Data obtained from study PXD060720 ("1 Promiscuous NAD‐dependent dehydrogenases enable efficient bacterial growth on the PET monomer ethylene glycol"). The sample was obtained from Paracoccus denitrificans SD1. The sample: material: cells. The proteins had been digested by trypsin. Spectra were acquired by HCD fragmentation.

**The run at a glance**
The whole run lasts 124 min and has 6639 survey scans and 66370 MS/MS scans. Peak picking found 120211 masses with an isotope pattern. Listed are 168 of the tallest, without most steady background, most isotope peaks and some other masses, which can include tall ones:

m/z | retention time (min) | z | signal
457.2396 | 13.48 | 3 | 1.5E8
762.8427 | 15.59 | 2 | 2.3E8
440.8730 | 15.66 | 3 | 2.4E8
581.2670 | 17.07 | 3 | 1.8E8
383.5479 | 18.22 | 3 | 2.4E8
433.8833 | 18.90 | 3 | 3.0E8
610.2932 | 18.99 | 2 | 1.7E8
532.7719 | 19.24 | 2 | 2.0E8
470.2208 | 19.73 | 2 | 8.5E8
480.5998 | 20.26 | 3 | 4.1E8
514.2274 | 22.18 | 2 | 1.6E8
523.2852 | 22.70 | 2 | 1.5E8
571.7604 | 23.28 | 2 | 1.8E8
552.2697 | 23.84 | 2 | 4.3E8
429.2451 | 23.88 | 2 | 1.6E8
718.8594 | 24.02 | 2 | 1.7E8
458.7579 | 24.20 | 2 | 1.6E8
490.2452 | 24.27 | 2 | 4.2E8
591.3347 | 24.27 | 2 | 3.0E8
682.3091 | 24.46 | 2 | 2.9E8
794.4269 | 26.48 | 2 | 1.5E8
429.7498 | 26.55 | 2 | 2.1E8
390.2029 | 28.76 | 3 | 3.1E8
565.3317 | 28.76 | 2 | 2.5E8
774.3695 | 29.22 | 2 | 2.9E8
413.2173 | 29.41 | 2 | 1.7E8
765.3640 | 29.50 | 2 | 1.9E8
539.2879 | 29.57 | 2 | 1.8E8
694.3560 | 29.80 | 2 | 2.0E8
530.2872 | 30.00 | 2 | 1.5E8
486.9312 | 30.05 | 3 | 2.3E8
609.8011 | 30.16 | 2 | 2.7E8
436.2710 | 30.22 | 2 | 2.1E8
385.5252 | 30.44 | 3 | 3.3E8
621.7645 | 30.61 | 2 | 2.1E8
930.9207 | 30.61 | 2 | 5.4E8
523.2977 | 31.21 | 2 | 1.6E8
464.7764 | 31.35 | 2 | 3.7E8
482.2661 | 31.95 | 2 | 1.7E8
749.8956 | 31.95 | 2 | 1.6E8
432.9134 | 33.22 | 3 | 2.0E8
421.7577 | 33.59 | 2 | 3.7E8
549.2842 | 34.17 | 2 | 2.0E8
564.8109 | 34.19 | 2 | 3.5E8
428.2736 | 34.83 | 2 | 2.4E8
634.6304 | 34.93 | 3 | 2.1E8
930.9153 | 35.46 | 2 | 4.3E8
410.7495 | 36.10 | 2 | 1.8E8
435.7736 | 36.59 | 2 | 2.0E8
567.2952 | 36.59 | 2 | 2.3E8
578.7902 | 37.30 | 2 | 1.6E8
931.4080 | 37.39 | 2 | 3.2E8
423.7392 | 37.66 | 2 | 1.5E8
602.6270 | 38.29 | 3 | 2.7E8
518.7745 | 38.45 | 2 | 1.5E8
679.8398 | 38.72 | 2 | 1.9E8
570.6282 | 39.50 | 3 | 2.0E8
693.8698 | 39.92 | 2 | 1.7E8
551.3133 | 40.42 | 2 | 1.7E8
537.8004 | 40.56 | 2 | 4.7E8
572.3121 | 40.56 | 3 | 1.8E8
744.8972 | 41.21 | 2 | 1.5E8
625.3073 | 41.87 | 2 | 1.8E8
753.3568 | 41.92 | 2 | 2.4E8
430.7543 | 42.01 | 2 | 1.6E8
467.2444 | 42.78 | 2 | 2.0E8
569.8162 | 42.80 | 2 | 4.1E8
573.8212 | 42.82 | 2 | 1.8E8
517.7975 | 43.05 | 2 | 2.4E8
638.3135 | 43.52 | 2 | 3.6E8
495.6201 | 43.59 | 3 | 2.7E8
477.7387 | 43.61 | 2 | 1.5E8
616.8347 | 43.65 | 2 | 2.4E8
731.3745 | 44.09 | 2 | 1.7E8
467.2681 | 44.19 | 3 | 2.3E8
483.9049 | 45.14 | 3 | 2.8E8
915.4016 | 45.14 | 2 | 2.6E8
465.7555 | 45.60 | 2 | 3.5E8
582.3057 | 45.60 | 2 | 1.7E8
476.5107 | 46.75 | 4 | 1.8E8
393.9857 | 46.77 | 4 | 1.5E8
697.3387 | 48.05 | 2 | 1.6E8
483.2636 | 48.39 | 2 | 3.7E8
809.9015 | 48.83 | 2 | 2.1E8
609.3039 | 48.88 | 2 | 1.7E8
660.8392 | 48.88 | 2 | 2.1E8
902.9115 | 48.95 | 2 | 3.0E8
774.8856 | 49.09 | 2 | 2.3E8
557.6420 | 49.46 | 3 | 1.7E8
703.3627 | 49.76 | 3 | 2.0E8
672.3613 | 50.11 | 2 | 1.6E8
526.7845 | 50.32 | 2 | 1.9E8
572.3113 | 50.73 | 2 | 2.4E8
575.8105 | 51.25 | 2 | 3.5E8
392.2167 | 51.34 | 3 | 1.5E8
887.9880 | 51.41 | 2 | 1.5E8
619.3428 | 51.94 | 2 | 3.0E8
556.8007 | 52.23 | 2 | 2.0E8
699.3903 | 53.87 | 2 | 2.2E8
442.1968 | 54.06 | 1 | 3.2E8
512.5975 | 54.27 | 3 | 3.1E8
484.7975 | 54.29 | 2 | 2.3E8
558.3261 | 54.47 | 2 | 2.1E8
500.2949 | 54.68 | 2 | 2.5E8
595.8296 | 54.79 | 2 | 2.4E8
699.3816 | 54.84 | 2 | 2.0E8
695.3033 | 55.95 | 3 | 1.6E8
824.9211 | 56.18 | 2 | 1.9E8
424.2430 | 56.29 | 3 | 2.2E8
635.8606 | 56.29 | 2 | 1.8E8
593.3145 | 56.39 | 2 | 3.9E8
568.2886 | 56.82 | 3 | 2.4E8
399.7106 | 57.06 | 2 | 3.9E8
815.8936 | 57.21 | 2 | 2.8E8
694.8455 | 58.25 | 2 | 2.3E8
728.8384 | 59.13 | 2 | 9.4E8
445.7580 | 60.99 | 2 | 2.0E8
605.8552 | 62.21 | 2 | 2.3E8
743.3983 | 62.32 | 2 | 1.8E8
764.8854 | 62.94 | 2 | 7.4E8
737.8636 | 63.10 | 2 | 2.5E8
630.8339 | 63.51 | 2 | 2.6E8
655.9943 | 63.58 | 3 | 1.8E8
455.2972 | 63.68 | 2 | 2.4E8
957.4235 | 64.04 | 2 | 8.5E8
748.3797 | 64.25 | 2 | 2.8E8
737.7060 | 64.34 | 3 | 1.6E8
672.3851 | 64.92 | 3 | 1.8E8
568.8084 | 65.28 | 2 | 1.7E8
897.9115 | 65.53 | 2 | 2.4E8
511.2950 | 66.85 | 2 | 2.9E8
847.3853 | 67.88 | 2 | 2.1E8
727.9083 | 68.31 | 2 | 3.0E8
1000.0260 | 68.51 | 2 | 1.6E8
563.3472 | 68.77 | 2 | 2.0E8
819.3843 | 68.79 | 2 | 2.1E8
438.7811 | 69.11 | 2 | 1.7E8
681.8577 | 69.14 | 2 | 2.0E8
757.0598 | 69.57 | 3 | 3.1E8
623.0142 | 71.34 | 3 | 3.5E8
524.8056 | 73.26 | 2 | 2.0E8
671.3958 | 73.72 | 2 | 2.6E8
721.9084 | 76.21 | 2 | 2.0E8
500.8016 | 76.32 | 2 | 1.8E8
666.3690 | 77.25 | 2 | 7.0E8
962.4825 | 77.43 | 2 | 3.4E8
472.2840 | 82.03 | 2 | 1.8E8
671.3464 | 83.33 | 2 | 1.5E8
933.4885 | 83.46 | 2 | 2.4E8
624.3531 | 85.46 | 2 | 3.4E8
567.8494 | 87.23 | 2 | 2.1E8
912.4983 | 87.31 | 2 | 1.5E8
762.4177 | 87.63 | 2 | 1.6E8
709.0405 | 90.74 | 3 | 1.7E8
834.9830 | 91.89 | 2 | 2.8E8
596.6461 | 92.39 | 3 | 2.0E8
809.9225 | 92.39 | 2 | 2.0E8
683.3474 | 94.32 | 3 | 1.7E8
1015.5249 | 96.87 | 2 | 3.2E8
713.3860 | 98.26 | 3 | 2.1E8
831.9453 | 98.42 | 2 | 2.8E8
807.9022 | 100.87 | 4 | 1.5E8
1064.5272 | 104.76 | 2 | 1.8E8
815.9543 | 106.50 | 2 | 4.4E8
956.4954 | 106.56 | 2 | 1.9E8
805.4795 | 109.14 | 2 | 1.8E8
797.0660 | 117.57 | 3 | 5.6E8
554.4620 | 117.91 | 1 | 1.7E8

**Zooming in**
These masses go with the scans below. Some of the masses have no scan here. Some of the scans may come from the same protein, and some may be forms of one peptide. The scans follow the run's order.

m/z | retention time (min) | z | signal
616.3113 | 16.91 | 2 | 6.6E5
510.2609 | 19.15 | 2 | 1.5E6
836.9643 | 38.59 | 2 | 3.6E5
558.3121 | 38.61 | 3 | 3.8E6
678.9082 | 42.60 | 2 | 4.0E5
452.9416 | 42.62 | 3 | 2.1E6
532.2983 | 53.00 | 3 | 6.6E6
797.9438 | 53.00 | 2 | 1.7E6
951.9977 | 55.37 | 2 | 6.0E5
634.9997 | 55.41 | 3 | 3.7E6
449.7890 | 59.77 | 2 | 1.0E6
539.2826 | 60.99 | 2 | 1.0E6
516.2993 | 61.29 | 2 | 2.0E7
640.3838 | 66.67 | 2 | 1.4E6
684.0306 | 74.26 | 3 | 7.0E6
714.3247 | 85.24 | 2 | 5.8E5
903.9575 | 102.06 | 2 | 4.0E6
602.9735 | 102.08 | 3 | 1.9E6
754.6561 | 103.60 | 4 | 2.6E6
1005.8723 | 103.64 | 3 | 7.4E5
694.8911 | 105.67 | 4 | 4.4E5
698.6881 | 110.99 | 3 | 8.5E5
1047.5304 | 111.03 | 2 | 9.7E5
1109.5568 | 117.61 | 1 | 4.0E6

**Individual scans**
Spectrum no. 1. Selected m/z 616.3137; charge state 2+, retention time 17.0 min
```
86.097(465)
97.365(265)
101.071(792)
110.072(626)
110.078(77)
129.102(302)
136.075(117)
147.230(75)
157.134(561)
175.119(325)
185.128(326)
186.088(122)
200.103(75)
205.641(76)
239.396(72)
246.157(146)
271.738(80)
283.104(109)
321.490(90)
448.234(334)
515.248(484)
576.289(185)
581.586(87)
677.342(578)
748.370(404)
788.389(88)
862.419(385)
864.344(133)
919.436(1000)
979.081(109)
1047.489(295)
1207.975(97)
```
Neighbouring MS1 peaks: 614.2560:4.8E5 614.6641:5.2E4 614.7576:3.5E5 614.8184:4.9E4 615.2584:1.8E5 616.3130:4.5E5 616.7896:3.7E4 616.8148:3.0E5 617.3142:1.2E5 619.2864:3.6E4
ID: LAQGNATQAMAR
Confidence: confident
Competing matches: none
From: Two component, sigma54 specific, transcriptional regulator, Fis family (Pden_4763, A1BBD0)
Peak labels: 919.436 (y9), 101.071 (immonium Q), 677.342 (y6), 157.134 (a2), 515.248 (y10-H2O++), 86.097 (immonium L/I), 748.370 (y7), 862.419 (y8), 448.234 (y4), 185.128 (b2), 175.119 (y1), 1047.489 (y10), 576.289 (y5), 246.157 (y2), 186.088 (int(QG)), 200.103 (int(AQ))

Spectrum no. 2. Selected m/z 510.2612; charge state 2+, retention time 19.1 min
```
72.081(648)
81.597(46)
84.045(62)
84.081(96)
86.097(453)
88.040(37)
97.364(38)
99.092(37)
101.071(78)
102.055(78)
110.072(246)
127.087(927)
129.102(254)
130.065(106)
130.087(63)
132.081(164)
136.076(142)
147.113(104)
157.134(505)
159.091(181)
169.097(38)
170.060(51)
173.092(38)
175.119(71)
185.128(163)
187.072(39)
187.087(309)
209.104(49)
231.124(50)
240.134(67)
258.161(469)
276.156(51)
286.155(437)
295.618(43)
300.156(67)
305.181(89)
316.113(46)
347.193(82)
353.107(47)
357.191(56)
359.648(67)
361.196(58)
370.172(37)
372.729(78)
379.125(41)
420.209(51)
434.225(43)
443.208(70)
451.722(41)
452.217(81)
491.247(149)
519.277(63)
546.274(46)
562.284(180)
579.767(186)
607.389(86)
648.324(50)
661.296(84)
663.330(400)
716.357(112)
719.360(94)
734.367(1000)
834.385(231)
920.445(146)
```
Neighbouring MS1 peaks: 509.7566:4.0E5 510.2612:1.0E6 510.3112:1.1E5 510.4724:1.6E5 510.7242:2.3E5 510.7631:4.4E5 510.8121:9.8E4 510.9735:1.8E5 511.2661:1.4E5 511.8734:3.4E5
ID: VWATAGSAEK
Confidence: confident
Competing matches: none
From: Alcohol dehydrogenase, zinc-binding domain protein (Pden_2269, A1B4B7)
Peak labels: 734.367 (y8), 72.081 (immonium V), 258.161 (a2), 286.155 (b2), 663.330 (y7), 129.102 (y1-H2O), 159.091 (immonium W), 562.284 (y6), 491.247 (y5), 920.445 (y9), 716.357 (y8-H2O), 147.113 (y1), 84.081 (immonium K-NH3), 347.193 (y3), 452.217 (y9-NH3++), 102.055 (immonium E), 130.087 (y1-NH3), 84.045 (immonium E-H2O), 357.191 (b3), 276.156 (y2), 434.225 (y4), 451.722 (y9-H2O++), 173.092 (int(AT))

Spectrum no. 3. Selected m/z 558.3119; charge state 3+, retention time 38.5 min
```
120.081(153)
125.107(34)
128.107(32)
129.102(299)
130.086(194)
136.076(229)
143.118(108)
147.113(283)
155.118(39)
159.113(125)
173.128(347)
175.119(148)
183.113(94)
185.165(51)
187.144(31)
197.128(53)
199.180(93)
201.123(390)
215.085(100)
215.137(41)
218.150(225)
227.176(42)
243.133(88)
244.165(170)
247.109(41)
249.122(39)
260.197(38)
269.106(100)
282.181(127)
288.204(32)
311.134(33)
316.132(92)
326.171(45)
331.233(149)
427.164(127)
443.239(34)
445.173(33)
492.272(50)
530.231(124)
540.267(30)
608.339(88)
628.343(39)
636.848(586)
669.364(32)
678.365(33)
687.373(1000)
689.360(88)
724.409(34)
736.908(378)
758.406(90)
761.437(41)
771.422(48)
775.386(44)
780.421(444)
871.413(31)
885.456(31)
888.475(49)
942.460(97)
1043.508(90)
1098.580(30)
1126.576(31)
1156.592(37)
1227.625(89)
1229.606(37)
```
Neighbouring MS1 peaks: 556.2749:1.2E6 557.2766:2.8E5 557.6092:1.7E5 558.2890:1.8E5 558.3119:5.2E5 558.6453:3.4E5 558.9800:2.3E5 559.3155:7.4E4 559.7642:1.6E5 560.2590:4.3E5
ID: LSVTGSTLRPQSDLAK
Confidence: confident
Competing matches: none
From: Alcohol dehydrogenase, zinc-binding domain protein (Pden_2269, A1B4B7)
Peak labels: 687.373 (y13++), 636.848 (y12++), 780.421 (y15++), 201.123 (b2), 736.908 (y14++), 173.128 (a2), 129.102 (y1-H2O), 147.113 (y1), 218.150 (y2), 130.086 (y1-NH3), 331.233 (y3), 282.181 (b3-H2O), 183.113 (b2-H2O), 758.406 (y7), 608.339 (y11++), 197.128 (int(TL-H2O)), 771.422 (y15-H2O++), 215.137 (int(TL)), 678.365 (y13-H2O++), 187.144 (int(TL-CO))

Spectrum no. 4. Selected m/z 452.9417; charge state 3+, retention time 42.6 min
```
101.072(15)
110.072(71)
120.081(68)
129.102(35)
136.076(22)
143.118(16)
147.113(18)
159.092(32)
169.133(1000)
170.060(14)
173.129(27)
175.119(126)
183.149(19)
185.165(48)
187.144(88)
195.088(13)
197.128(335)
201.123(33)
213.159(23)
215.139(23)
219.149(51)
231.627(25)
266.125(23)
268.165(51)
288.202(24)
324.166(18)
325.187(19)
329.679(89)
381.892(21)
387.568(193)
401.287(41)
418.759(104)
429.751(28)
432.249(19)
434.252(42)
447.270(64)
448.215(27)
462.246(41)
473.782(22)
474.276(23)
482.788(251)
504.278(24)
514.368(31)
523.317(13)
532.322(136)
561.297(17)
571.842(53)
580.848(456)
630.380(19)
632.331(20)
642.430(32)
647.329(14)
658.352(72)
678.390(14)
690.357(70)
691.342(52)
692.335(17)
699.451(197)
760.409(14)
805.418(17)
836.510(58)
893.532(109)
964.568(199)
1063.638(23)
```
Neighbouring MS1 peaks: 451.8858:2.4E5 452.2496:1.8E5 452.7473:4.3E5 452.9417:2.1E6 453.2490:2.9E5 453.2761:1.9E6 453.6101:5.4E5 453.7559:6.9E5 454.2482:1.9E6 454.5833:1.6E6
ID: PVPVAGHGQILIR
Confidence: confident
Competing matches: none
From: Alcohol dehydrogenase, zinc-binding domain protein (Pden_2269, A1B4B7)
Peak labels: 169.133 (a2), 580.848 (y11++), 197.128 (b2), 482.788 (y9++), 964.568 (y9), 699.451 (y6), 387.568 (y11+++), 532.322 (y10++), 175.119 (y1), 893.532 (y8), 418.759 (y7++), 110.072 (immonium H), 447.270 (y8++), 836.510 (y7), 268.165 (int(PVA)), 401.287 (y3), 462.246 (int(PVAGH)), 642.430 (y5), 514.368 (y4), 288.202 (y2), 1063.638 (y10), 266.125 (int(AGH)), 474.276 (y9-NH3++), 630.380 (y12++), 325.187 (int(PVAG)), 101.072 (immonium Q), 195.088 (int(GH))

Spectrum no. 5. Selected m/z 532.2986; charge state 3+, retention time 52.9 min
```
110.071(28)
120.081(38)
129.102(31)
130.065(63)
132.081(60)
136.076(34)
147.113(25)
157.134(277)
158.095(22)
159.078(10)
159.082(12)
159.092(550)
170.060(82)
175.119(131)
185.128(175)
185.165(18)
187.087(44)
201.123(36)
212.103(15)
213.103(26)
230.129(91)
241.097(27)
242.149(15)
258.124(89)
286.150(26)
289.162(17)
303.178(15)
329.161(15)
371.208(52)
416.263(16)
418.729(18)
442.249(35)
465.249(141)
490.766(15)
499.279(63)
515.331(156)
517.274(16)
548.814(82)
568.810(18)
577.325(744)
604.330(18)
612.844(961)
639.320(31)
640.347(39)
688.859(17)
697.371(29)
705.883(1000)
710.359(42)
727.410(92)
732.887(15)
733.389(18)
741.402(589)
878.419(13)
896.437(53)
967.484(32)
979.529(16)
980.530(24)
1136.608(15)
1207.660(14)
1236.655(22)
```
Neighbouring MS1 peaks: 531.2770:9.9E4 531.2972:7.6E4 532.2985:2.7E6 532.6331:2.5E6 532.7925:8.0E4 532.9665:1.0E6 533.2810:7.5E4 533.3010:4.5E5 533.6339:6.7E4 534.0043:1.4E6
ID: IAWAGVNRPDVLQR
Confidence: confident
Competing matches: none
From: Alcohol dehydrogenase, zinc-binding domain protein (Pden_2269, A1B4B7)
Peak labels: 705.883 (y12++), 612.844 (y11++), 577.325 (y10++), 741.402 (y13++), 159.092 (immonium W), 157.134 (a2), 185.128 (b2), 515.331 (y4), 175.119 (y1), 727.410 (y6), 230.129 (int(AW-CO)), 258.124 (int(AW)), 548.814 (y9++), 499.279 (y8++), 371.208 (b3), 442.249 (b4), 697.371 (y12-NH3++), 286.150 (y2-NH3), 980.530 (y8-NH3), 158.095 (y1-NH3), 733.389 (y13-NH3++ isotope), 568.810 (y10-NH3++), 604.330 (y11-NH3++), 416.263 (y3), 242.149 (int(LQ)), 490.766 (y8-NH3++), 329.161 (int(AWA)), 732.887 (y13-NH3++), 303.178 (y2), 1136.608 (y10-NH3), 1207.660 (y11-NH3)

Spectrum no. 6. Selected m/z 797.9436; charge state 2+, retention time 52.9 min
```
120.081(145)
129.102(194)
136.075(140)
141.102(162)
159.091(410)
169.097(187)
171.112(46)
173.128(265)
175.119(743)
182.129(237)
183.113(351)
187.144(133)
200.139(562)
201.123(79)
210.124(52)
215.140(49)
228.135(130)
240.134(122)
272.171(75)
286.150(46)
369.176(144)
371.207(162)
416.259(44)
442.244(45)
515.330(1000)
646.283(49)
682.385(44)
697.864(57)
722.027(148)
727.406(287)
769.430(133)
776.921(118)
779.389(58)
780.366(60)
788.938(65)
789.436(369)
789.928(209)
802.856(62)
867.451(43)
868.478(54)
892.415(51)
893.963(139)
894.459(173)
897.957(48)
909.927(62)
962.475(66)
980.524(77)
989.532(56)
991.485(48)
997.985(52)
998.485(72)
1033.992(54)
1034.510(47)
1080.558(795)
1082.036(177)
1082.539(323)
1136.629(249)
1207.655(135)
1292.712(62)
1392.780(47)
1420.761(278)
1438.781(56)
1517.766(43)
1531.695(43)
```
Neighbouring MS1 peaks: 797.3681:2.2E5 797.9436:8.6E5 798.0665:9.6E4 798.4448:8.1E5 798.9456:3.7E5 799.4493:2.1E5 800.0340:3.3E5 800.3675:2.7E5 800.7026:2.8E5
The same neutral mass as scan 5, at another charge and at about the same time. Shared peaks include scan 5's b3, b4, y1, y3, y4 and y6.
ID: IAWAGVNRPDVLQR
Confidence: confident
Competing matches: none
From: Alcohol dehydrogenase, zinc-binding domain protein (Pden_2269, A1B4B7)
Peak labels: 515.330 (y4), 1080.558 (b10), 175.119 (y1), 159.091 (immonium W), 789.436 (precursor-NH3++), 727.406 (y6), 1420.761 (b13), 371.207 (b3), 1207.655 (y11-NH3), 228.135 (int(AGV)), 980.524 (y8-NH3), 788.938 (precursor-H2O++), 1292.712 (b12), 868.478 (b8), 1392.780 (a13), 286.150 (y2-NH3), 442.244 (b4), 416.259 (y3)

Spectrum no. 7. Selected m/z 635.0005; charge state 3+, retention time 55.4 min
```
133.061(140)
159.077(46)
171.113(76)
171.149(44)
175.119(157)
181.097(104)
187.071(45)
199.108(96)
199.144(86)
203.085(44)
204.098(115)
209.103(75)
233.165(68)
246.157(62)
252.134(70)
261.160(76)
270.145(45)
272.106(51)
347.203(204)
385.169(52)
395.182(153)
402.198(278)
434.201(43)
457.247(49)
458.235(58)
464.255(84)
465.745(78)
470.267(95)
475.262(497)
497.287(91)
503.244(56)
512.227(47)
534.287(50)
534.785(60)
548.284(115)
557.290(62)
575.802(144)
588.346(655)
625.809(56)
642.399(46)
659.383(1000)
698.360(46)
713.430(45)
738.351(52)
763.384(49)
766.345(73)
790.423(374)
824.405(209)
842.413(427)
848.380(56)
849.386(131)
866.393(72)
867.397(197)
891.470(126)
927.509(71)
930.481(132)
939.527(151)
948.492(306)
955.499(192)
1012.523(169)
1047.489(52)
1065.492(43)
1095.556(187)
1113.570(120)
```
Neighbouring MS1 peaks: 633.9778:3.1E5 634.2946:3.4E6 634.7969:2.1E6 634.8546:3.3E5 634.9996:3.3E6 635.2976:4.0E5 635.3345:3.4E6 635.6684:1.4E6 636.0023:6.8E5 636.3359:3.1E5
ID: FLVHGGSSGIGTMAIQTAR
Confidence: confident
Competing matches: none
From: Alcohol dehydrogenase, zinc-binding domain protein (Pden_2269, A1B4B7)
Peak labels: 659.383 (y6), 588.346 (y5), 475.262 (y4), 842.413 (b9), 790.423 (y7), 948.492 (y9), 824.405 (b9-H2O), 347.203 (y3), 955.499 (b10), 1095.556 (b12-H2O), 1012.523 (b11), 175.119 (y1), 930.481 (y9-H2O), 891.470 (y8), 1113.570 (b12), 548.284 (b12-H2O++), 497.287 (b4), 465.745 (y9-H2O++), 171.113 (int(GI)), 261.160 (b2), 927.509 (a10), 233.165 (a2), 246.157 (y2), 557.290 (b12++), 458.235 (y4-NH3), 457.247 (y4-H2O), 763.384 (y16-H2O++), 698.360 (b7), 159.077 (int(GT)), 203.085 (int(MA))

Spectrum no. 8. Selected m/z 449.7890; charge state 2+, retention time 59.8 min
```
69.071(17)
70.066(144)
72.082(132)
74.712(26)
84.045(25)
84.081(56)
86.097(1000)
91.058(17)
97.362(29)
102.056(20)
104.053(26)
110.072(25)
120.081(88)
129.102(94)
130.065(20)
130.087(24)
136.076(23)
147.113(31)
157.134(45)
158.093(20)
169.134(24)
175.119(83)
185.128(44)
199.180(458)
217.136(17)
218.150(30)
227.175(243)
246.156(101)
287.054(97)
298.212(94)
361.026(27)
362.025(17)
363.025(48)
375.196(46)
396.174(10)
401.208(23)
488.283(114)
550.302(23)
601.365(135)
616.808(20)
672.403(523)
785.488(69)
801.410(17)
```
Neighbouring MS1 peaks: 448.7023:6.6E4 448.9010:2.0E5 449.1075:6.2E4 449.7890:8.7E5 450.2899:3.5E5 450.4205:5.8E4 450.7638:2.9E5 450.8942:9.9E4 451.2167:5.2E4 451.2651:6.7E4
ID: LLALIEAR
Confidence: confident
Competing matches: none
From: Two component, sigma54 specific, transcriptional regulator, Fis family (Pden_4763, A1BBD0)
Peak labels: 86.097 (immonium L/I), 672.403 (y6), 199.180 (a2), 227.175 (b2), 601.365 (y5), 488.283 (y4), 246.156 (y2), 298.212 (b3), 175.119 (y1), 785.488 (y7), 375.196 (y3), 157.134 (int(LA-CO)), 185.128 (int(LA)), 84.045 (immonium E-H2O), 158.093 (y1-NH3), 102.056 (immonium E)

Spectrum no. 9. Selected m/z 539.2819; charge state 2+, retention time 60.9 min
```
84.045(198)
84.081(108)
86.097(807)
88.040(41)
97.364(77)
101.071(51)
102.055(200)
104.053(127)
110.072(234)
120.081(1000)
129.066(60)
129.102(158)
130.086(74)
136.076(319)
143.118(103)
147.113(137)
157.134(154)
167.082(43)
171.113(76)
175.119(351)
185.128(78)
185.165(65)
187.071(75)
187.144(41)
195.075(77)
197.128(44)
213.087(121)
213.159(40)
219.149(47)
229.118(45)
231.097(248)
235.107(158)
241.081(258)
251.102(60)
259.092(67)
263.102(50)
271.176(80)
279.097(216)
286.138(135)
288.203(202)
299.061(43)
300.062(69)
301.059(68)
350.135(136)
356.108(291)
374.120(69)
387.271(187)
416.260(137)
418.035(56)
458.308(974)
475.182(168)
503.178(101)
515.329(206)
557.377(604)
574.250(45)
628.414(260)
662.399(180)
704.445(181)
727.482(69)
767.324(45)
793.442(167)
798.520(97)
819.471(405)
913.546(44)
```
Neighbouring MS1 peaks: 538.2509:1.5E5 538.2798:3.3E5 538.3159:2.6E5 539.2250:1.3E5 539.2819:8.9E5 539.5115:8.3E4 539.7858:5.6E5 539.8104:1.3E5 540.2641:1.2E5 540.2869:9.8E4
ID: EEDFVAVLR
Confidence: confident
Competing matches: none
From: Alcohol dehydrogenase, zinc-binding domain protein (Pden_2269, A1B4B7)
Peak labels: 120.081 (immonium F), 458.308 (y4), 86.097 (immonium L/I), 557.377 (y5), 819.471 (y7), 175.119 (y1), 356.108 (b3-H2O), 241.081 (b2-H2O), 231.097 (a2), 288.203 (y2), 102.055 (a1), 84.045 (immonium E-H2O), 387.271 (y3), 704.445 (y6), 235.107 (int(DF-CO)), 143.118 (int(VA-CO)), 503.178 (b4-H2O), 271.176 (y2-NH3), 171.113 (int(VA)), 374.120 (b3), 259.092 (b2), 185.165 (int(VL-CO)), 263.102 (int(DF)), 88.040 (immonium D), 213.159 (int(VL))
Another precursor seems to contribute: ADVMFVIQR [z=2] - 187.071 (b2), 286.138 (b3), 416.260 (y3), 515.329 (y4), 662.399 (y5), 793.442 (y6)

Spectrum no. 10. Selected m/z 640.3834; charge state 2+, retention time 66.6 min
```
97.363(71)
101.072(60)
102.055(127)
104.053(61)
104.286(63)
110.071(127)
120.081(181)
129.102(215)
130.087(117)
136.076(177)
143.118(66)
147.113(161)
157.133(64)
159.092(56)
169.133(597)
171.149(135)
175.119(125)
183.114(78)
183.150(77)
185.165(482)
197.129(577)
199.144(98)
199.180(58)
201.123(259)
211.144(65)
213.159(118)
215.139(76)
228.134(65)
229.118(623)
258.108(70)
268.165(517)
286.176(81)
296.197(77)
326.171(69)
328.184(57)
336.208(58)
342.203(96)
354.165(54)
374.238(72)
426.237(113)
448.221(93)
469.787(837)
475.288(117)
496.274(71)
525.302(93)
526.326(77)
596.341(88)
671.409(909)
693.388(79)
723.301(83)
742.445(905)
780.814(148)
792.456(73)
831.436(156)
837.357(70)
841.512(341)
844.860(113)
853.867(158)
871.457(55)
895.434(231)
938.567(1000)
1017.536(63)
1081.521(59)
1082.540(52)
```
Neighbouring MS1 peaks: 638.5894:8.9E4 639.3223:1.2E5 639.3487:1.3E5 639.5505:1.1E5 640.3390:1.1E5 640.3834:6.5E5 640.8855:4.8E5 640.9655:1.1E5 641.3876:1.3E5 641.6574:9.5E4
ID: LDLPVAPVTGAVK
Confidence: confident
Competing matches: none
From: Two component, sigma54 specific, transcriptional regulator, Fis family (Pden_4763, A1BBD0)
Peak labels: 938.567 (y10), 671.409 (y7), 742.445 (y8), 469.787 (y10++), 229.118 (b2), 169.133 (int(PV-CO)), 197.129 (int(PV)), 268.165 (int(PVA)), 841.512 (y9), 201.123 (a2), 129.102 (y1-H2O), 147.113 (y1), 475.288 (y5), 130.087 (y1-NH3), 426.237 (int(PVTGA)), 342.203 (b3), 525.302 (int(PVTGAV)), 183.150 (int(LP-CO)), 526.326 (y11++), 374.238 (y4), 326.171 (int(DLP)), 211.144 (int(LP)), 228.134 (int(GAV)), 336.208 (y7++)

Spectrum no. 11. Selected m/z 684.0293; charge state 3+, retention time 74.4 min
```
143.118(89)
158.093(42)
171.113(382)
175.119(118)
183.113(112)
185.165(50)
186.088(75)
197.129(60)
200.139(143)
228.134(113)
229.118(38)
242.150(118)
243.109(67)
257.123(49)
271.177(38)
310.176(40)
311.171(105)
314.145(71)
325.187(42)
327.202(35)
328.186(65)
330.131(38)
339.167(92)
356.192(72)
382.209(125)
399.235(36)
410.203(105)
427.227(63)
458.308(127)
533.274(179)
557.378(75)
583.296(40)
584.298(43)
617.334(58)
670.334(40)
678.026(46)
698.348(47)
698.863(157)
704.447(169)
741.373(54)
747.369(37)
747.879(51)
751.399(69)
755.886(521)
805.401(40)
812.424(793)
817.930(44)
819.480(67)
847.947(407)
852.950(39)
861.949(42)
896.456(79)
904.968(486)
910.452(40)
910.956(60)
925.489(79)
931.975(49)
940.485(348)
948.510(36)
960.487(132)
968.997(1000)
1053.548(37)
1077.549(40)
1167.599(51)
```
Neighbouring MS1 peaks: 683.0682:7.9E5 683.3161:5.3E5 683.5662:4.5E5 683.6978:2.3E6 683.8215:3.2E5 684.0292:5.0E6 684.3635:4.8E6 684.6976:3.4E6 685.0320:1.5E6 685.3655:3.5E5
Relative to scan 9, the neutral mass is about 972.52 Da heavier. Shared peaks include scan 9's y1, y4, y5, y6 and y7.
ID: LGANAINYREEDFVAVLR
Confidence: confident
Competing matches: none
From: Alcohol dehydrogenase, zinc-binding domain protein (Pden_2269, A1B4B7)
Peak labels: 968.997 (y17++), 812.424 (y13++), 755.886 (y12++), 904.968 (y15++), 847.947 (y14++), 171.113 (b2), 940.485 (y16++), 704.447 (y6), 698.863 (y11++), 960.487 (y17-NH3++), 458.308 (y4), 242.150 (b3), 175.119 (y1), 410.203 (b5-NH3), 339.167 (b4-NH3), 143.118 (a2), 896.456 (y15-NH3++), 557.378 (y5), 186.088 (int(AN)), 356.192 (b4), 314.145 (int(GANA)), 243.109 (int(GAN)), 819.480 (y7), 427.227 (b5), 617.334 (y10++), 257.123 (int(ANA)), 931.975 (y16-NH3++), 678.026 (precursor-H2O+++), 158.093 (y1-NH3), 1077.549 (y9), 271.177 (y2-NH3), 948.510 (y8), 399.235 (a5)
Another precursor seems to contribute: QVVLDVDLNQIAAHPMTGK [z=3] - 228.134 (b2), 327.202 (b3), 533.274 (y5), 670.334 (y6), 741.373 (y7), 925.489 (y9), 1053.548 (y10), 1167.599 (y11)

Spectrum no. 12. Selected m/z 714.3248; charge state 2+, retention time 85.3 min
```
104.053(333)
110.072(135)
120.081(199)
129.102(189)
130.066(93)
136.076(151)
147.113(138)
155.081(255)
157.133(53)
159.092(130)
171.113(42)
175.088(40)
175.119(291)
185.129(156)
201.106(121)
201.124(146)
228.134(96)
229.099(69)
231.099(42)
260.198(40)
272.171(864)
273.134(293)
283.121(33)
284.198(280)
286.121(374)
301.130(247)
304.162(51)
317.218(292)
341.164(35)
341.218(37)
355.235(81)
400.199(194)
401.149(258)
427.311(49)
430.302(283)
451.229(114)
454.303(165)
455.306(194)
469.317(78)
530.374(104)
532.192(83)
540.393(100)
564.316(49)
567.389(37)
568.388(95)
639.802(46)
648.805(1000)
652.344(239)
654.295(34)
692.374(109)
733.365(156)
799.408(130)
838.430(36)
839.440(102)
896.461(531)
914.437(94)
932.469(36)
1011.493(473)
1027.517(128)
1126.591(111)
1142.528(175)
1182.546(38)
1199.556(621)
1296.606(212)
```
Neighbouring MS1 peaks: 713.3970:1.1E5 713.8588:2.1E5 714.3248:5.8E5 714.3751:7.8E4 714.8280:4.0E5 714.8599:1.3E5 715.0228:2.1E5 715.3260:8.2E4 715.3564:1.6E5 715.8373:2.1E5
ID: MPGMDGFQLFER
Confidence: confident
Competing matches: none
From: Two component, sigma54 specific, transcriptional regulator, Fis family (Pden_4763, A1BBD0)
Peak labels: 648.805 (y11++), 1199.556 (y10), 896.461 (y7), 1011.493 (y8), 286.121 (b3), 104.053 (immonium M), 175.119 (y1), 401.149 (int(PGMD)), 155.081 (int(PG)), 1296.606 (y11), 120.081 (immonium F), 1142.528 (y9), 201.106 (a2), 451.229 (y3), 692.374 (y5), 839.440 (y6), 532.192 (b5), 229.099 (b2), 304.162 (y2), 564.316 (y4), 639.802 (y11-H2O++)

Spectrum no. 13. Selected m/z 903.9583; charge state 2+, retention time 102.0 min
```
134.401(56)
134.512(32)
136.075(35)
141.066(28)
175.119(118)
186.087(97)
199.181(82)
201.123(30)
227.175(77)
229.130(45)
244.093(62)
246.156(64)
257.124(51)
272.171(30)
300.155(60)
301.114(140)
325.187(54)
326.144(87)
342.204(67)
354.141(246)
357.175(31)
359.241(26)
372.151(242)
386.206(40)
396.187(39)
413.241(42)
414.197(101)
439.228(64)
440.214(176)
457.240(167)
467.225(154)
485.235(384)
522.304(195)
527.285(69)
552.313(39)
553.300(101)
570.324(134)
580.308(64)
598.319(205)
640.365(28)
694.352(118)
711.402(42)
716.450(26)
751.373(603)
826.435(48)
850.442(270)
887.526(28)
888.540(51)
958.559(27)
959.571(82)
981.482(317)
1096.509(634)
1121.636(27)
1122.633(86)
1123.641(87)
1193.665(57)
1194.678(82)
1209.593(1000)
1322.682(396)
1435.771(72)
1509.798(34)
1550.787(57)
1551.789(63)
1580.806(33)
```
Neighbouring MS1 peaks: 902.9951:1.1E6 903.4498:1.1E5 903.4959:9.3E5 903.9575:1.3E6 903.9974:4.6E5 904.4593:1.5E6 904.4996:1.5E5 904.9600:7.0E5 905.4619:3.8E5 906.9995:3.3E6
ID: AGGADLILDMVGGDYIAR
Confidence: confident
Competing matches: none
From: Alcohol dehydrogenase, zinc-binding domain protein (Pden_2269, A1B4B7)
Peak labels: 1209.593 (y11), 1096.509 (y10), 751.373 (y7), 1322.682 (y12), 485.235 (b6), 981.482 (y9), 850.442 (y8), 354.141 (b5-H2O), 372.151 (b5), 598.319 (b7), 522.304 (y4), 457.240 (a6), 467.225 (b6-H2O), 301.114 (int(GGAD)), 570.324 (a7), 694.352 (y6), 175.119 (y1), 186.087 (b3), 199.181 (int(LI-CO)), 227.175 (int(LI)), 1435.771 (y13), 342.204 (int(DLI)), 580.308 (b7-H2O), 246.156 (y2), 1551.789 (y14 isotope), 244.093 (int(GAD)), 300.155 (int(ADL)), 1550.787 (y14), 257.124 (b4), 826.435 (b9), 229.130 (y2-NH3), 711.402 (b8), 413.241 (int(ADLI)), 136.075 (immonium Y), 357.175 (int(GADL)), 359.241 (y3)

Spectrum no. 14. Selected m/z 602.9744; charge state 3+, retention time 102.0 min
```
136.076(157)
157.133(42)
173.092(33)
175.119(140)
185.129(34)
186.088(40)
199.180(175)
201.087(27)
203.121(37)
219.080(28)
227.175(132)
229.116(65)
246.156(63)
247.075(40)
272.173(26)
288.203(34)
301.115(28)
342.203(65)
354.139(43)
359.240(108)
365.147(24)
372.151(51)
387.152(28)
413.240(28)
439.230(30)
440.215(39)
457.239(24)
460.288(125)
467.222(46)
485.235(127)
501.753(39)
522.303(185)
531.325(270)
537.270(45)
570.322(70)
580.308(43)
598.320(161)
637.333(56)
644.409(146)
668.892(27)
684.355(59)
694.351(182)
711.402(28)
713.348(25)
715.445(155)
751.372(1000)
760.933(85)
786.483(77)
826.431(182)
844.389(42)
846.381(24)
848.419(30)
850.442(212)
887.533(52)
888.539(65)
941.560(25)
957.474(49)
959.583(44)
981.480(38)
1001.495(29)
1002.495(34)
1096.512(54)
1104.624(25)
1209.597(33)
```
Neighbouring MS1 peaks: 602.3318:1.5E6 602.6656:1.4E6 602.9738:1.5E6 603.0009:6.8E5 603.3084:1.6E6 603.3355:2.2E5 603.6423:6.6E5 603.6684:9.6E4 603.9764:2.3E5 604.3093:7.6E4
Same neutral mass as scan 13, in a different charge state and at about the same time. Recurring here: that scan's y3, y4, y6, y7, y8, y9, y10 and y11.
ID: AGGADLILDMVGGDYIAR
Confidence: confident
Competing matches: none
From: Alcohol dehydrogenase, zinc-binding domain protein (Pden_2269, A1B4B7)
Peak labels: 751.372 (y7), 850.442 (y8), 522.303 (y4), 694.351 (y6), 826.431 (b9), 598.320 (b7), 136.076 (immonium Y), 175.119 (y1), 485.235 (b6), 359.240 (y3), 570.322 (a7), 342.203 (int(DLI)), 246.156 (y2), 637.333 (y5), 1096.512 (y10), 372.151 (b5), 957.474 (b10), 467.222 (b6-H2O), 354.139 (b5-H2O), 580.308 (b7-H2O), 157.133 (int(IA-CO)), 186.088 (b3), 247.075 (int(DM)), 981.480 (y9), 185.129 (int(IA)), 1209.597 (y11), 301.115 (int(GGAD)), 711.402 (b8), 219.080 (int(DM-CO)), 457.239 (a6)
Another precursor seems to contribute: LLADAEAYATAAIATAIR [z=3] - 227.175 (b2), 288.203 (y2), 413.240 (b4), 460.288 (y4), 531.325 (y5), 644.409 (y6), 684.355 (b7), 715.445 (y7), 786.483 (y8), 887.533 (y9)

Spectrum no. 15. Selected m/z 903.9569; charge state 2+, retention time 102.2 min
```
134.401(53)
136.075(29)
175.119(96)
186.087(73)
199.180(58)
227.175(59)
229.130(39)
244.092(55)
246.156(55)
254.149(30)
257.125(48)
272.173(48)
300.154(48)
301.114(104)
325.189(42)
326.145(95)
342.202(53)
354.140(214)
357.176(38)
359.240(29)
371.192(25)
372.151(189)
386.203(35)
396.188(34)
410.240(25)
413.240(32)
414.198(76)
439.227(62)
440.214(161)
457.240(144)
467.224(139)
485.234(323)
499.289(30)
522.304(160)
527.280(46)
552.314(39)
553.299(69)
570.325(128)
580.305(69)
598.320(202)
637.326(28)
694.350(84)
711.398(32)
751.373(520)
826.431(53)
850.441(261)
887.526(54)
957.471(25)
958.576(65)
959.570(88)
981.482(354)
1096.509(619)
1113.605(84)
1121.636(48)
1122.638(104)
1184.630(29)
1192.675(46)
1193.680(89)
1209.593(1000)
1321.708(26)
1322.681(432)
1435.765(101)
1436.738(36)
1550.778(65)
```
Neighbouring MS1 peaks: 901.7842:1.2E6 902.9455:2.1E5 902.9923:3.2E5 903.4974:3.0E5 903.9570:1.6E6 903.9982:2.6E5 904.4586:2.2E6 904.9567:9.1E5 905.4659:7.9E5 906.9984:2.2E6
The same neutral mass as scan 14, in a different charge state and at about the same time. Recurring here: that scan's y4, y5, y6, y7, y8, y9, y10 and y11.
ID: AGGADLILDMVGGDYIAR
Confidence: confident
Competing matches: none
From: Alcohol dehydrogenase, zinc-binding domain protein (Pden_2269, A1B4B7)
Peak labels: 1209.593 (y11), 1096.509 (y10), 751.373 (y7), 1322.681 (y12), 981.482 (y9), 485.234 (b6), 850.441 (y8), 354.140 (b5-H2O), 598.320 (b7), 372.151 (b5), 522.304 (y4), 457.240 (a6), 467.224 (b6-H2O), 570.325 (a7), 301.114 (int(GGAD)), 1435.765 (y13), 175.119 (y1), 694.350 (y6), 186.087 (b3), 580.305 (b7-H2O), 1550.778 (y14), 246.156 (y2), 244.092 (int(GAD)), 342.202 (int(DLI)), 826.431 (b9), 257.125 (b4), 300.154 (int(ADL)), 229.130 (y2-NH3), 357.176 (int(GADL)), 711.398 (b8), 359.240 (y3), 136.075 (immonium Y), 637.326 (y5), 957.471 (b10)
Another precursor seems to contribute: LLADAEAYATAAIATAIR [z=2] - 227.175 (b2), 413.240 (b4), 887.526 (y9), 1121.636 (y11), 1192.675 (y12), 1321.708 (y13)

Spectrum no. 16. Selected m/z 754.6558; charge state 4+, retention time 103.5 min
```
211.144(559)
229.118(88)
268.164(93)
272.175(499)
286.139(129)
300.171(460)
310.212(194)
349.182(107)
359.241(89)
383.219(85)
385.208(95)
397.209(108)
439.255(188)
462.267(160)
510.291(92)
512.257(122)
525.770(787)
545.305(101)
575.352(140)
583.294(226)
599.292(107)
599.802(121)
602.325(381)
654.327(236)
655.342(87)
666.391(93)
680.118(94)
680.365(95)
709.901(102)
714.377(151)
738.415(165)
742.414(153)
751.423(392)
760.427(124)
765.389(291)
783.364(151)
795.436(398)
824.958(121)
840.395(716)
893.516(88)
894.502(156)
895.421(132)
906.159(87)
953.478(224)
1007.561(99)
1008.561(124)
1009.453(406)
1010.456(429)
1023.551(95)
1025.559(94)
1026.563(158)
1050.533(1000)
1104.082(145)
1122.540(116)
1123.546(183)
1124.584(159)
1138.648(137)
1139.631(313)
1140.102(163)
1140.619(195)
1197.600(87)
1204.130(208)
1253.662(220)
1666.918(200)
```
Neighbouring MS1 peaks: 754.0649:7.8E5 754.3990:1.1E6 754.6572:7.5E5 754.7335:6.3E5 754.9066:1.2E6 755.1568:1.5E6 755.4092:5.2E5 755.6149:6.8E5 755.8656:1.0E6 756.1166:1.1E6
ID: LWPLVEAGAVRPLIDSTFPLGEAAEAHR
Confidence: confident
Competing matches: none
From: Alcohol dehydrogenase, zinc-binding domain protein (Pden_2269, A1B4B7)
Peak labels: 1050.533 (y10), 525.770 (y10++), 840.395 (y8), 211.144 (int(PL)), 272.175 (a2), 300.171 (b2), 654.327 (y6), 583.294 (y5), 953.478 (y9), 1253.662 (y24++), 1204.130 (y23++), 310.212 (int(PLV)), 439.255 (int(PLVE)), 738.415 (b6), 783.364 (y7), 1104.082 (y21++), 512.257 (y4), 397.209 (int(PLGE)), 1023.551 (b19-NH3++), 268.164 (int(PLG)), 510.291 (int(PLVEA)), 229.118 (int(VE)), 906.159 (y26+++), 1197.600 (y11), 383.219 (y3)
Another precursor seems to contribute: SKGNVIDPLTLIDEYGADALR [z=3] - 359.241 (y3), 545.305 (y5), 602.325 (y6), 714.377 (b7), 765.389 (y7), 1009.453 (y9), 1025.559 (b10), 1122.540 (y10), 1138.648 (b11)

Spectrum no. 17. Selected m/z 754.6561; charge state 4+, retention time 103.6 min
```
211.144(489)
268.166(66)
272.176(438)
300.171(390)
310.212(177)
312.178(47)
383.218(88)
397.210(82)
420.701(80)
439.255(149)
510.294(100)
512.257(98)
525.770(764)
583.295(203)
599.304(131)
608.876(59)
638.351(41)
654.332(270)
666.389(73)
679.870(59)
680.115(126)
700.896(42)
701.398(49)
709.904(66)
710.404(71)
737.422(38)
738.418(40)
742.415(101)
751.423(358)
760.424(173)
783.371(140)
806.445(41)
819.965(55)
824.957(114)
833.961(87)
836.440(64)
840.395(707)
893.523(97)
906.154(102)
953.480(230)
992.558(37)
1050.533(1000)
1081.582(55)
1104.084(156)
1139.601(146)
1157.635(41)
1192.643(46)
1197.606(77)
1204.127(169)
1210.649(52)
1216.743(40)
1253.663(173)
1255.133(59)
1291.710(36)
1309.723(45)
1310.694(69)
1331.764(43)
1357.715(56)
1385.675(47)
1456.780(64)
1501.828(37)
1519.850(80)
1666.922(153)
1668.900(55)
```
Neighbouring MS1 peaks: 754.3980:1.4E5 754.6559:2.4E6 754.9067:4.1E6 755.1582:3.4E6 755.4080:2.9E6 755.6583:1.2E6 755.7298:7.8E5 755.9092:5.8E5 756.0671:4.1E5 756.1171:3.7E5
Same precursor as scan 16 and at about the same time. The peaks in common include scan 16's y9, y10, y10++, y11, y21++, y23++, y24++ and y26+++.
ID: LWPLVEAGAVRPLIDSTFPLGEAAEAHR
Confidence: confident
Competing matches: none
From: Alcohol dehydrogenase, zinc-binding domain protein (Pden_2269, A1B4B7)
Peak labels: 1050.533 (y10), 525.770 (y10++), 840.395 (y8), 211.144 (int(PL)), 272.176 (a2), 300.171 (b2), 654.332 (y6), 953.480 (y9), 583.295 (y5), 310.212 (int(PLV)), 1253.663 (y24++), 1204.127 (y23++), 1104.084 (y21++), 439.255 (int(PLVE)), 1139.601 (y22++), 783.371 (y7), 599.304 (y11++), 680.115 (y26++++ isotope), 906.154 (y26+++), 510.294 (int(PLVEA)), 512.257 (y4), 383.218 (y3), 397.210 (int(PLGE)), 420.701 (y8++), 1197.606 (y11), 268.166 (int(PLG)), 679.870 (y26++++), 1385.675 (y13), 312.178 (y2), 738.418 (b6)

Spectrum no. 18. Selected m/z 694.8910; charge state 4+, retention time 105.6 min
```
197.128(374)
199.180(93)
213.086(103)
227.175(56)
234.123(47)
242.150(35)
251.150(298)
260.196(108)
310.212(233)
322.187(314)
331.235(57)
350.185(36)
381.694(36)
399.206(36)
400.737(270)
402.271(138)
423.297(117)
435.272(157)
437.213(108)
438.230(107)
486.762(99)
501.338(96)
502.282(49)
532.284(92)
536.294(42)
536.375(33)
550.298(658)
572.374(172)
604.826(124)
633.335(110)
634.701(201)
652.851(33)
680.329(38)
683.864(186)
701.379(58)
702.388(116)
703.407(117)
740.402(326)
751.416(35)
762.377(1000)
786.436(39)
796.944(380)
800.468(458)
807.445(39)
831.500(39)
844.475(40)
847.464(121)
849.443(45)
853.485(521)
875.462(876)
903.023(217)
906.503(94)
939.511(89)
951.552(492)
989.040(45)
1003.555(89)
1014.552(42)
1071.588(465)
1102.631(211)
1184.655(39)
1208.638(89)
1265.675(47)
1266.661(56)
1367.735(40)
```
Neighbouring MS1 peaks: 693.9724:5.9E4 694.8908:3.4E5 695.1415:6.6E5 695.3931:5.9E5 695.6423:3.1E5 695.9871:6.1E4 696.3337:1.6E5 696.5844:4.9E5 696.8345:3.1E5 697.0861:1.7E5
ID: IHALDPDLPVILLTGHGDVPMAVAALK
Confidence: confident
Competing matches: none
From: Two component, sigma54 specific, transcriptional regulator, Fis family (Pden_4763, A1BBD0)
Peak labels: 762.377 (b7), 875.462 (b8), 550.298 (b5), 853.485 (b16++), 951.552 (y19++), 1071.588 (b10), 800.468 (y8), 796.944 (y16++), 197.128 (int(PV)), 740.402 (y15++), 322.187 (b3), 251.150 (b2), 400.737 (y8++), 310.212 (int(LPV)), 903.023 (y18++), 634.701 (y19+++), 683.864 (y14++), 572.374 (y6), 435.272 (b4), 402.271 (y4), 604.826 (y12++), 847.464 (a8), 703.407 (y7), 423.297 (int(LPVI)), 633.335 (y13++), 437.213 (int(HALD)), 260.196 (y2), 438.230 (b8++), 213.086 (int(DP)), 486.762 (b9++), 501.338 (y5), 199.180 (int(IL-CO)), 532.284 (b5-H2O), 939.511 (b18++), 1208.638 (y12), 331.235 (y3), 227.175 (int(IL)), 1265.675 (y13), 989.040 (b19++), 1014.552 (y10), 536.294 (b10++), 844.475 (b16-H2O++), 1184.655 (b11), 381.694 (b7++), 399.206 (int(VPMA)), 242.150 (int(AVA))

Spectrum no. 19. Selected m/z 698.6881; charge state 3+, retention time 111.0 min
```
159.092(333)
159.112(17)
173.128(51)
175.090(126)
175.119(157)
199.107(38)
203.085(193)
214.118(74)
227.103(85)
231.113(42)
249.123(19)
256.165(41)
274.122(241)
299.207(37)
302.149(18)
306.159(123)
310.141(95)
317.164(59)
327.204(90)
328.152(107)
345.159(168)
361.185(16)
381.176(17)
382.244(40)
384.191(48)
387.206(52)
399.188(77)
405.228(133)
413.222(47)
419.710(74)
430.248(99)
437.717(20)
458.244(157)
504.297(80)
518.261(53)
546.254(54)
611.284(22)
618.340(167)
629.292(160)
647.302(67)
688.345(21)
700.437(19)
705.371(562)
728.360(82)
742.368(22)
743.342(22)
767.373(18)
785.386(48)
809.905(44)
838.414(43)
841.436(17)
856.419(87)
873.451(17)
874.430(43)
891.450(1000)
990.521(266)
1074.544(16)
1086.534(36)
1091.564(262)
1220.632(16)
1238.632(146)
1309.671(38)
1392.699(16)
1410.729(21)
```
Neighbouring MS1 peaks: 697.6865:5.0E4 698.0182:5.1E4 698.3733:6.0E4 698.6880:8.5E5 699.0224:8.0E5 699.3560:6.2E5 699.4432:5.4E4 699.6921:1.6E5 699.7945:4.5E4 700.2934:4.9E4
ID: MAAALPETAFTVWSNVVMR
Confidence: confident
Competing matches: none
From: Alcohol dehydrogenase, zinc-binding domain protein (Pden_2269, A1B4B7)
Peak labels: 891.450 (y7), 705.371 (y6), 159.092 (immonium W), 990.521 (y8), 1091.564 (y9), 274.122 (b3), 203.085 (b2), 345.159 (b4), 618.340 (y5), 175.119 (y1), 458.244 (b5), 1238.632 (y10), 405.228 (y3), 175.090 (a2), 306.159 (y2), 328.152 (int(PET)), 430.248 (a5), 310.141 (int(PET-H2O)), 327.204 (int(AAAL)), 856.419 (b9), 227.103 (int(PE)), 504.297 (y4), 399.188 (int(PETA)), 214.118 (int(NV)), 647.302 (int(PETAFT)), 317.164 (a4), 546.254 (int(PETAF)), 387.206 (int(TVW)), 785.386 (b8), 809.905 (y14-H2O++), 838.414 (b9-H2O), 874.430 (y7-NH3), 231.113 (int(FT-H2O)), 256.165 (int(AAL)), 199.107 (int(PE-CO)), 1309.671 (y11), 1086.534 (b11-H2O), 688.345 (y6-NH3), 1410.729 (y12), 437.717 (y7-NH3++), 249.123 (int(FT)), 767.373 (b8-H2O), 1392.699 (y12-H2O), 1074.544 (y9-NH3), 1220.632 (y10-H2O)

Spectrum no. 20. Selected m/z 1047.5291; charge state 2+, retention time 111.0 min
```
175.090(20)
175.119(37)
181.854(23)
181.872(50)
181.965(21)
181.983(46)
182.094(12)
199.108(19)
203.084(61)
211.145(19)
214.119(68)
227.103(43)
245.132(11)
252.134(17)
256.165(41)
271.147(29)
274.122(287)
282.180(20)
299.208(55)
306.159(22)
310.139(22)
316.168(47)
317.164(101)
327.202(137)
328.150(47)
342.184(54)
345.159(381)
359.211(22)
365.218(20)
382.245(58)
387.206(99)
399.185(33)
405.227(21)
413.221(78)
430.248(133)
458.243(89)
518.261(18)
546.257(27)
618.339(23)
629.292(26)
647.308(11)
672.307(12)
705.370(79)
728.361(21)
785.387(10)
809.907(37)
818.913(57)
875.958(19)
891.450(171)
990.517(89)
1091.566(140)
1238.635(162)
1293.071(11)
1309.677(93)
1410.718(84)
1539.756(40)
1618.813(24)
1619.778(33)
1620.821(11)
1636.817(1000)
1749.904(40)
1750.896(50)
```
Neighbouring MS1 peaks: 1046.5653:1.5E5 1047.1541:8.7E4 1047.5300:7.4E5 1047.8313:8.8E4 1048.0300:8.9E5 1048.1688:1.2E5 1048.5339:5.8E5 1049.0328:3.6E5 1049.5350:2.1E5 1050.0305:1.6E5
Same neutral mass as scan 19, in a different charge state and at about the same time. Shared peaks include that scan's y5, y6, y7, y8, y9, y10, y11 and y12.
ID: MAAALPETAFTVWSNVVMR
Confidence: confident
Competing matches: none
From: Alcohol dehydrogenase, zinc-binding domain protein (Pden_2269, A1B4B7)
Peak labels: 1636.817 (y14), 345.159 (b4), 274.122 (b3), 891.450 (y7), 1238.635 (y10), 1091.566 (y9), 327.202 (int(AAAL)), 430.248 (a5), 317.164 (a4), 1309.677 (y11), 990.517 (y8), 458.243 (b5), 1410.718 (y12), 705.370 (y6), 214.119 (int(NV)), 203.084 (b2), 818.913 (y14++), 1750.896 (y15 isotope), 328.150 (int(PET)), 227.103 (int(PE)), 256.165 (int(AAL)), 1749.904 (y15), 1539.756 (y13), 175.119 (y1), 809.907 (y14-H2O++), 399.185 (int(PETA)), 1619.778 (y14-NH3), 546.257 (int(PETAF)), 1618.813 (y14-H2O), 618.339 (y5), 310.139 (int(PET-H2O)), 306.159 (y2), 405.227 (y3), 282.180 (int(ALP)), 175.090 (a2), 211.145 (int(LP)), 199.108 (int(PE-CO)), 647.308 (int(PETAFT)), 785.387 (b8)

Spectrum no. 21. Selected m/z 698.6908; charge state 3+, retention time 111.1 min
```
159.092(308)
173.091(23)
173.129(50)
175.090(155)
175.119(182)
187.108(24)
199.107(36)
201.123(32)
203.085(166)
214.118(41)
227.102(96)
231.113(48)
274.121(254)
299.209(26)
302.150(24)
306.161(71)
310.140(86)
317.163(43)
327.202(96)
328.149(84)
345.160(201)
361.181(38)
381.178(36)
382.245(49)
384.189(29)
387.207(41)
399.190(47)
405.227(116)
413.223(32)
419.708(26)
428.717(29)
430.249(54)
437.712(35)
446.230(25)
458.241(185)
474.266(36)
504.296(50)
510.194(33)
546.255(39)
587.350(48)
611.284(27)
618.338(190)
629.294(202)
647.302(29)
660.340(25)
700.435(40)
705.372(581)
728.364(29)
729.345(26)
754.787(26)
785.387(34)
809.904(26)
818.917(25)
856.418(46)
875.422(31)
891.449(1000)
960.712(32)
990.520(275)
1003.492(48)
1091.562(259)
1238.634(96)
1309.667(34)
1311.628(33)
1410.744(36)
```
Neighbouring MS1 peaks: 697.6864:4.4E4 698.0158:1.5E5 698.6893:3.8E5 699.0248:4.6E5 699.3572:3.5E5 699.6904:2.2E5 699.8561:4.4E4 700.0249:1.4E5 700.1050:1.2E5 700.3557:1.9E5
Same neutral mass as scan 20, in a different charge state and at about the same time. The peaks in common include scan 20's y5, y6, y7, y8, y9, y10, y11 and y14++.
ID: MAAALPETAFTVWSNVVMR
Confidence: confident
Competing matches: none
From: Alcohol dehydrogenase, zinc-binding domain protein (Pden_2269, A1B4B7)
Peak labels: 891.449 (y7), 705.372 (y6), 159.092 (immonium W), 990.520 (y8), 1091.562 (y9), 274.121 (b3), 345.160 (b4), 618.338 (y5), 458.241 (b5), 175.119 (y1), 203.085 (b2), 175.090 (a2), 405.227 (y3), 227.102 (int(PE)), 1238.634 (y10), 327.202 (int(AAAL)), 310.140 (int(PET-H2O)), 328.149 (int(PET)), 306.161 (y2), 430.249 (a5), 173.129 (int(TV-CO)), 504.296 (y4), 1003.492 (b10), 399.190 (int(PETA)), 856.418 (b9), 317.163 (a4), 214.118 (int(NV)), 546.255 (int(PETAF)), 199.107 (int(PE-CO)), 437.712 (y7-NH3++), 785.387 (b8), 1309.667 (y11), 201.123 (int(TV)), 647.302 (int(PETAFT)), 809.904 (y14-H2O++), 446.230 (y7++), 818.917 (y14++), 173.091 (int(TA))

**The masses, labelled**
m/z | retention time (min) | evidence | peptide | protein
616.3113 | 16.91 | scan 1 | LAQGNATQAMAR | Two component, sigma54 specific, transcriptional regulator, Fis family (A1BBD0)
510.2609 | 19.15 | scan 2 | VWATAGSAEK | Alcohol dehydrogenase, zinc-binding domain protein (A1B4B7)
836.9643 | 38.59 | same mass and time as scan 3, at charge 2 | LSVTGSTLRPQSDLAK | Alcohol dehydrogenase, zinc-binding domain protein (A1B4B7)
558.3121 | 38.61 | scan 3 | LSVTGSTLRPQSDLAK | Alcohol dehydrogenase, zinc-binding domain protein (A1B4B7)
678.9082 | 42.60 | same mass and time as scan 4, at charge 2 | PVPVAGHGQILIR | Alcohol dehydrogenase, zinc-binding domain protein (A1B4B7)
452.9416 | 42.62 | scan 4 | PVPVAGHGQILIR | Alcohol dehydrogenase, zinc-binding domain protein (A1B4B7)
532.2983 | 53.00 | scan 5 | IAWAGVNRPDVLQR | Alcohol dehydrogenase, zinc-binding domain protein (A1B4B7)
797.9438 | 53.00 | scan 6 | IAWAGVNRPDVLQR | Alcohol dehydrogenase, zinc-binding domain protein (A1B4B7)
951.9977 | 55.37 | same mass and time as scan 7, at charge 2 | FLVHGGSSGIGTMAIQTAR | Alcohol dehydrogenase, zinc-binding domain protein (A1B4B7)
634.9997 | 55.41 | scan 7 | FLVHGGSSGIGTMAIQTAR | Alcohol dehydrogenase, zinc-binding domain protein (A1B4B7)
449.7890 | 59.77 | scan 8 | LLALIEAR | Two component, sigma54 specific, transcriptional regulator, Fis family (A1BBD0)
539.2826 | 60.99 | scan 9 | EEDFVAVLR | Alcohol dehydrogenase, zinc-binding domain protein (A1B4B7)
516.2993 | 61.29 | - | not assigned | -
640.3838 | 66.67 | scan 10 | LDLPVAPVTGAVK | Two component, sigma54 specific, transcriptional regulator, Fis family (A1BBD0)
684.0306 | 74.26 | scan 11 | LGANAINYREEDFVAVLR | Alcohol dehydrogenase, zinc-binding domain protein (A1B4B7)
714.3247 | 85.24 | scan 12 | MPGMDGFQLFER | Two component, sigma54 specific, transcriptional regulator, Fis family (A1BBD0)
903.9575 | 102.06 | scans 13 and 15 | AGGADLILDMVGGDYIAR | Alcohol dehydrogenase, zinc-binding domain protein (A1B4B7)
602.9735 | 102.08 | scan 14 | AGGADLILDMVGGDYIAR | Alcohol dehydrogenase, zinc-binding domain protein (A1B4B7)
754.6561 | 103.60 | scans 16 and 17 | LWPLVEAGAVRPLIDSTFPLGEAAEAHR | Alcohol dehydrogenase, zinc-binding domain protein (A1B4B7)
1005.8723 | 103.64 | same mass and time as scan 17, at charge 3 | LWPLVEAGAVRPLIDSTFPLGEAAEAHR | Alcohol dehydrogenase, zinc-binding domain protein (A1B4B7)
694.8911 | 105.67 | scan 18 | IHALDPDLPVILLTGHGDVPMAVAALK | Two component, sigma54 specific, transcriptional regulator, Fis family (A1BBD0)
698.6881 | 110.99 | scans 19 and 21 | MAAALPETAFTVWSNVVMR | Alcohol dehydrogenase, zinc-binding domain protein (A1B4B7)
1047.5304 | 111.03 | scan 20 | MAAALPETAFTVWSNVVMR | Alcohol dehydrogenase, zinc-binding domain protein (A1B4B7)
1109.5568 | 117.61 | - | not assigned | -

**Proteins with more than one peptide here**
- Scans 1, 8, 10, 12 and 18: 5 peptides of Two component, sigma54 specific, transcriptional regulator, Fis family (Pden_4763, A1BBD0). These scans cover residues 61-99, 258-265, 339-351 and 410-421 of its 446 residues.
- Scans 2, 3, 4, 5, 6, 7, 9, 11, 13, 14, 15, 16, 17, 19, 20 and 21: 10 peptides of Alcohol dehydrogenase, zinc-binding domain protein (Pden_2269, A1B4B7). These scans cover residues 21-47, 116-134, 143-161, 167-176, 183-200, 202-219, 253-268 and 279-306 of its 325 residues.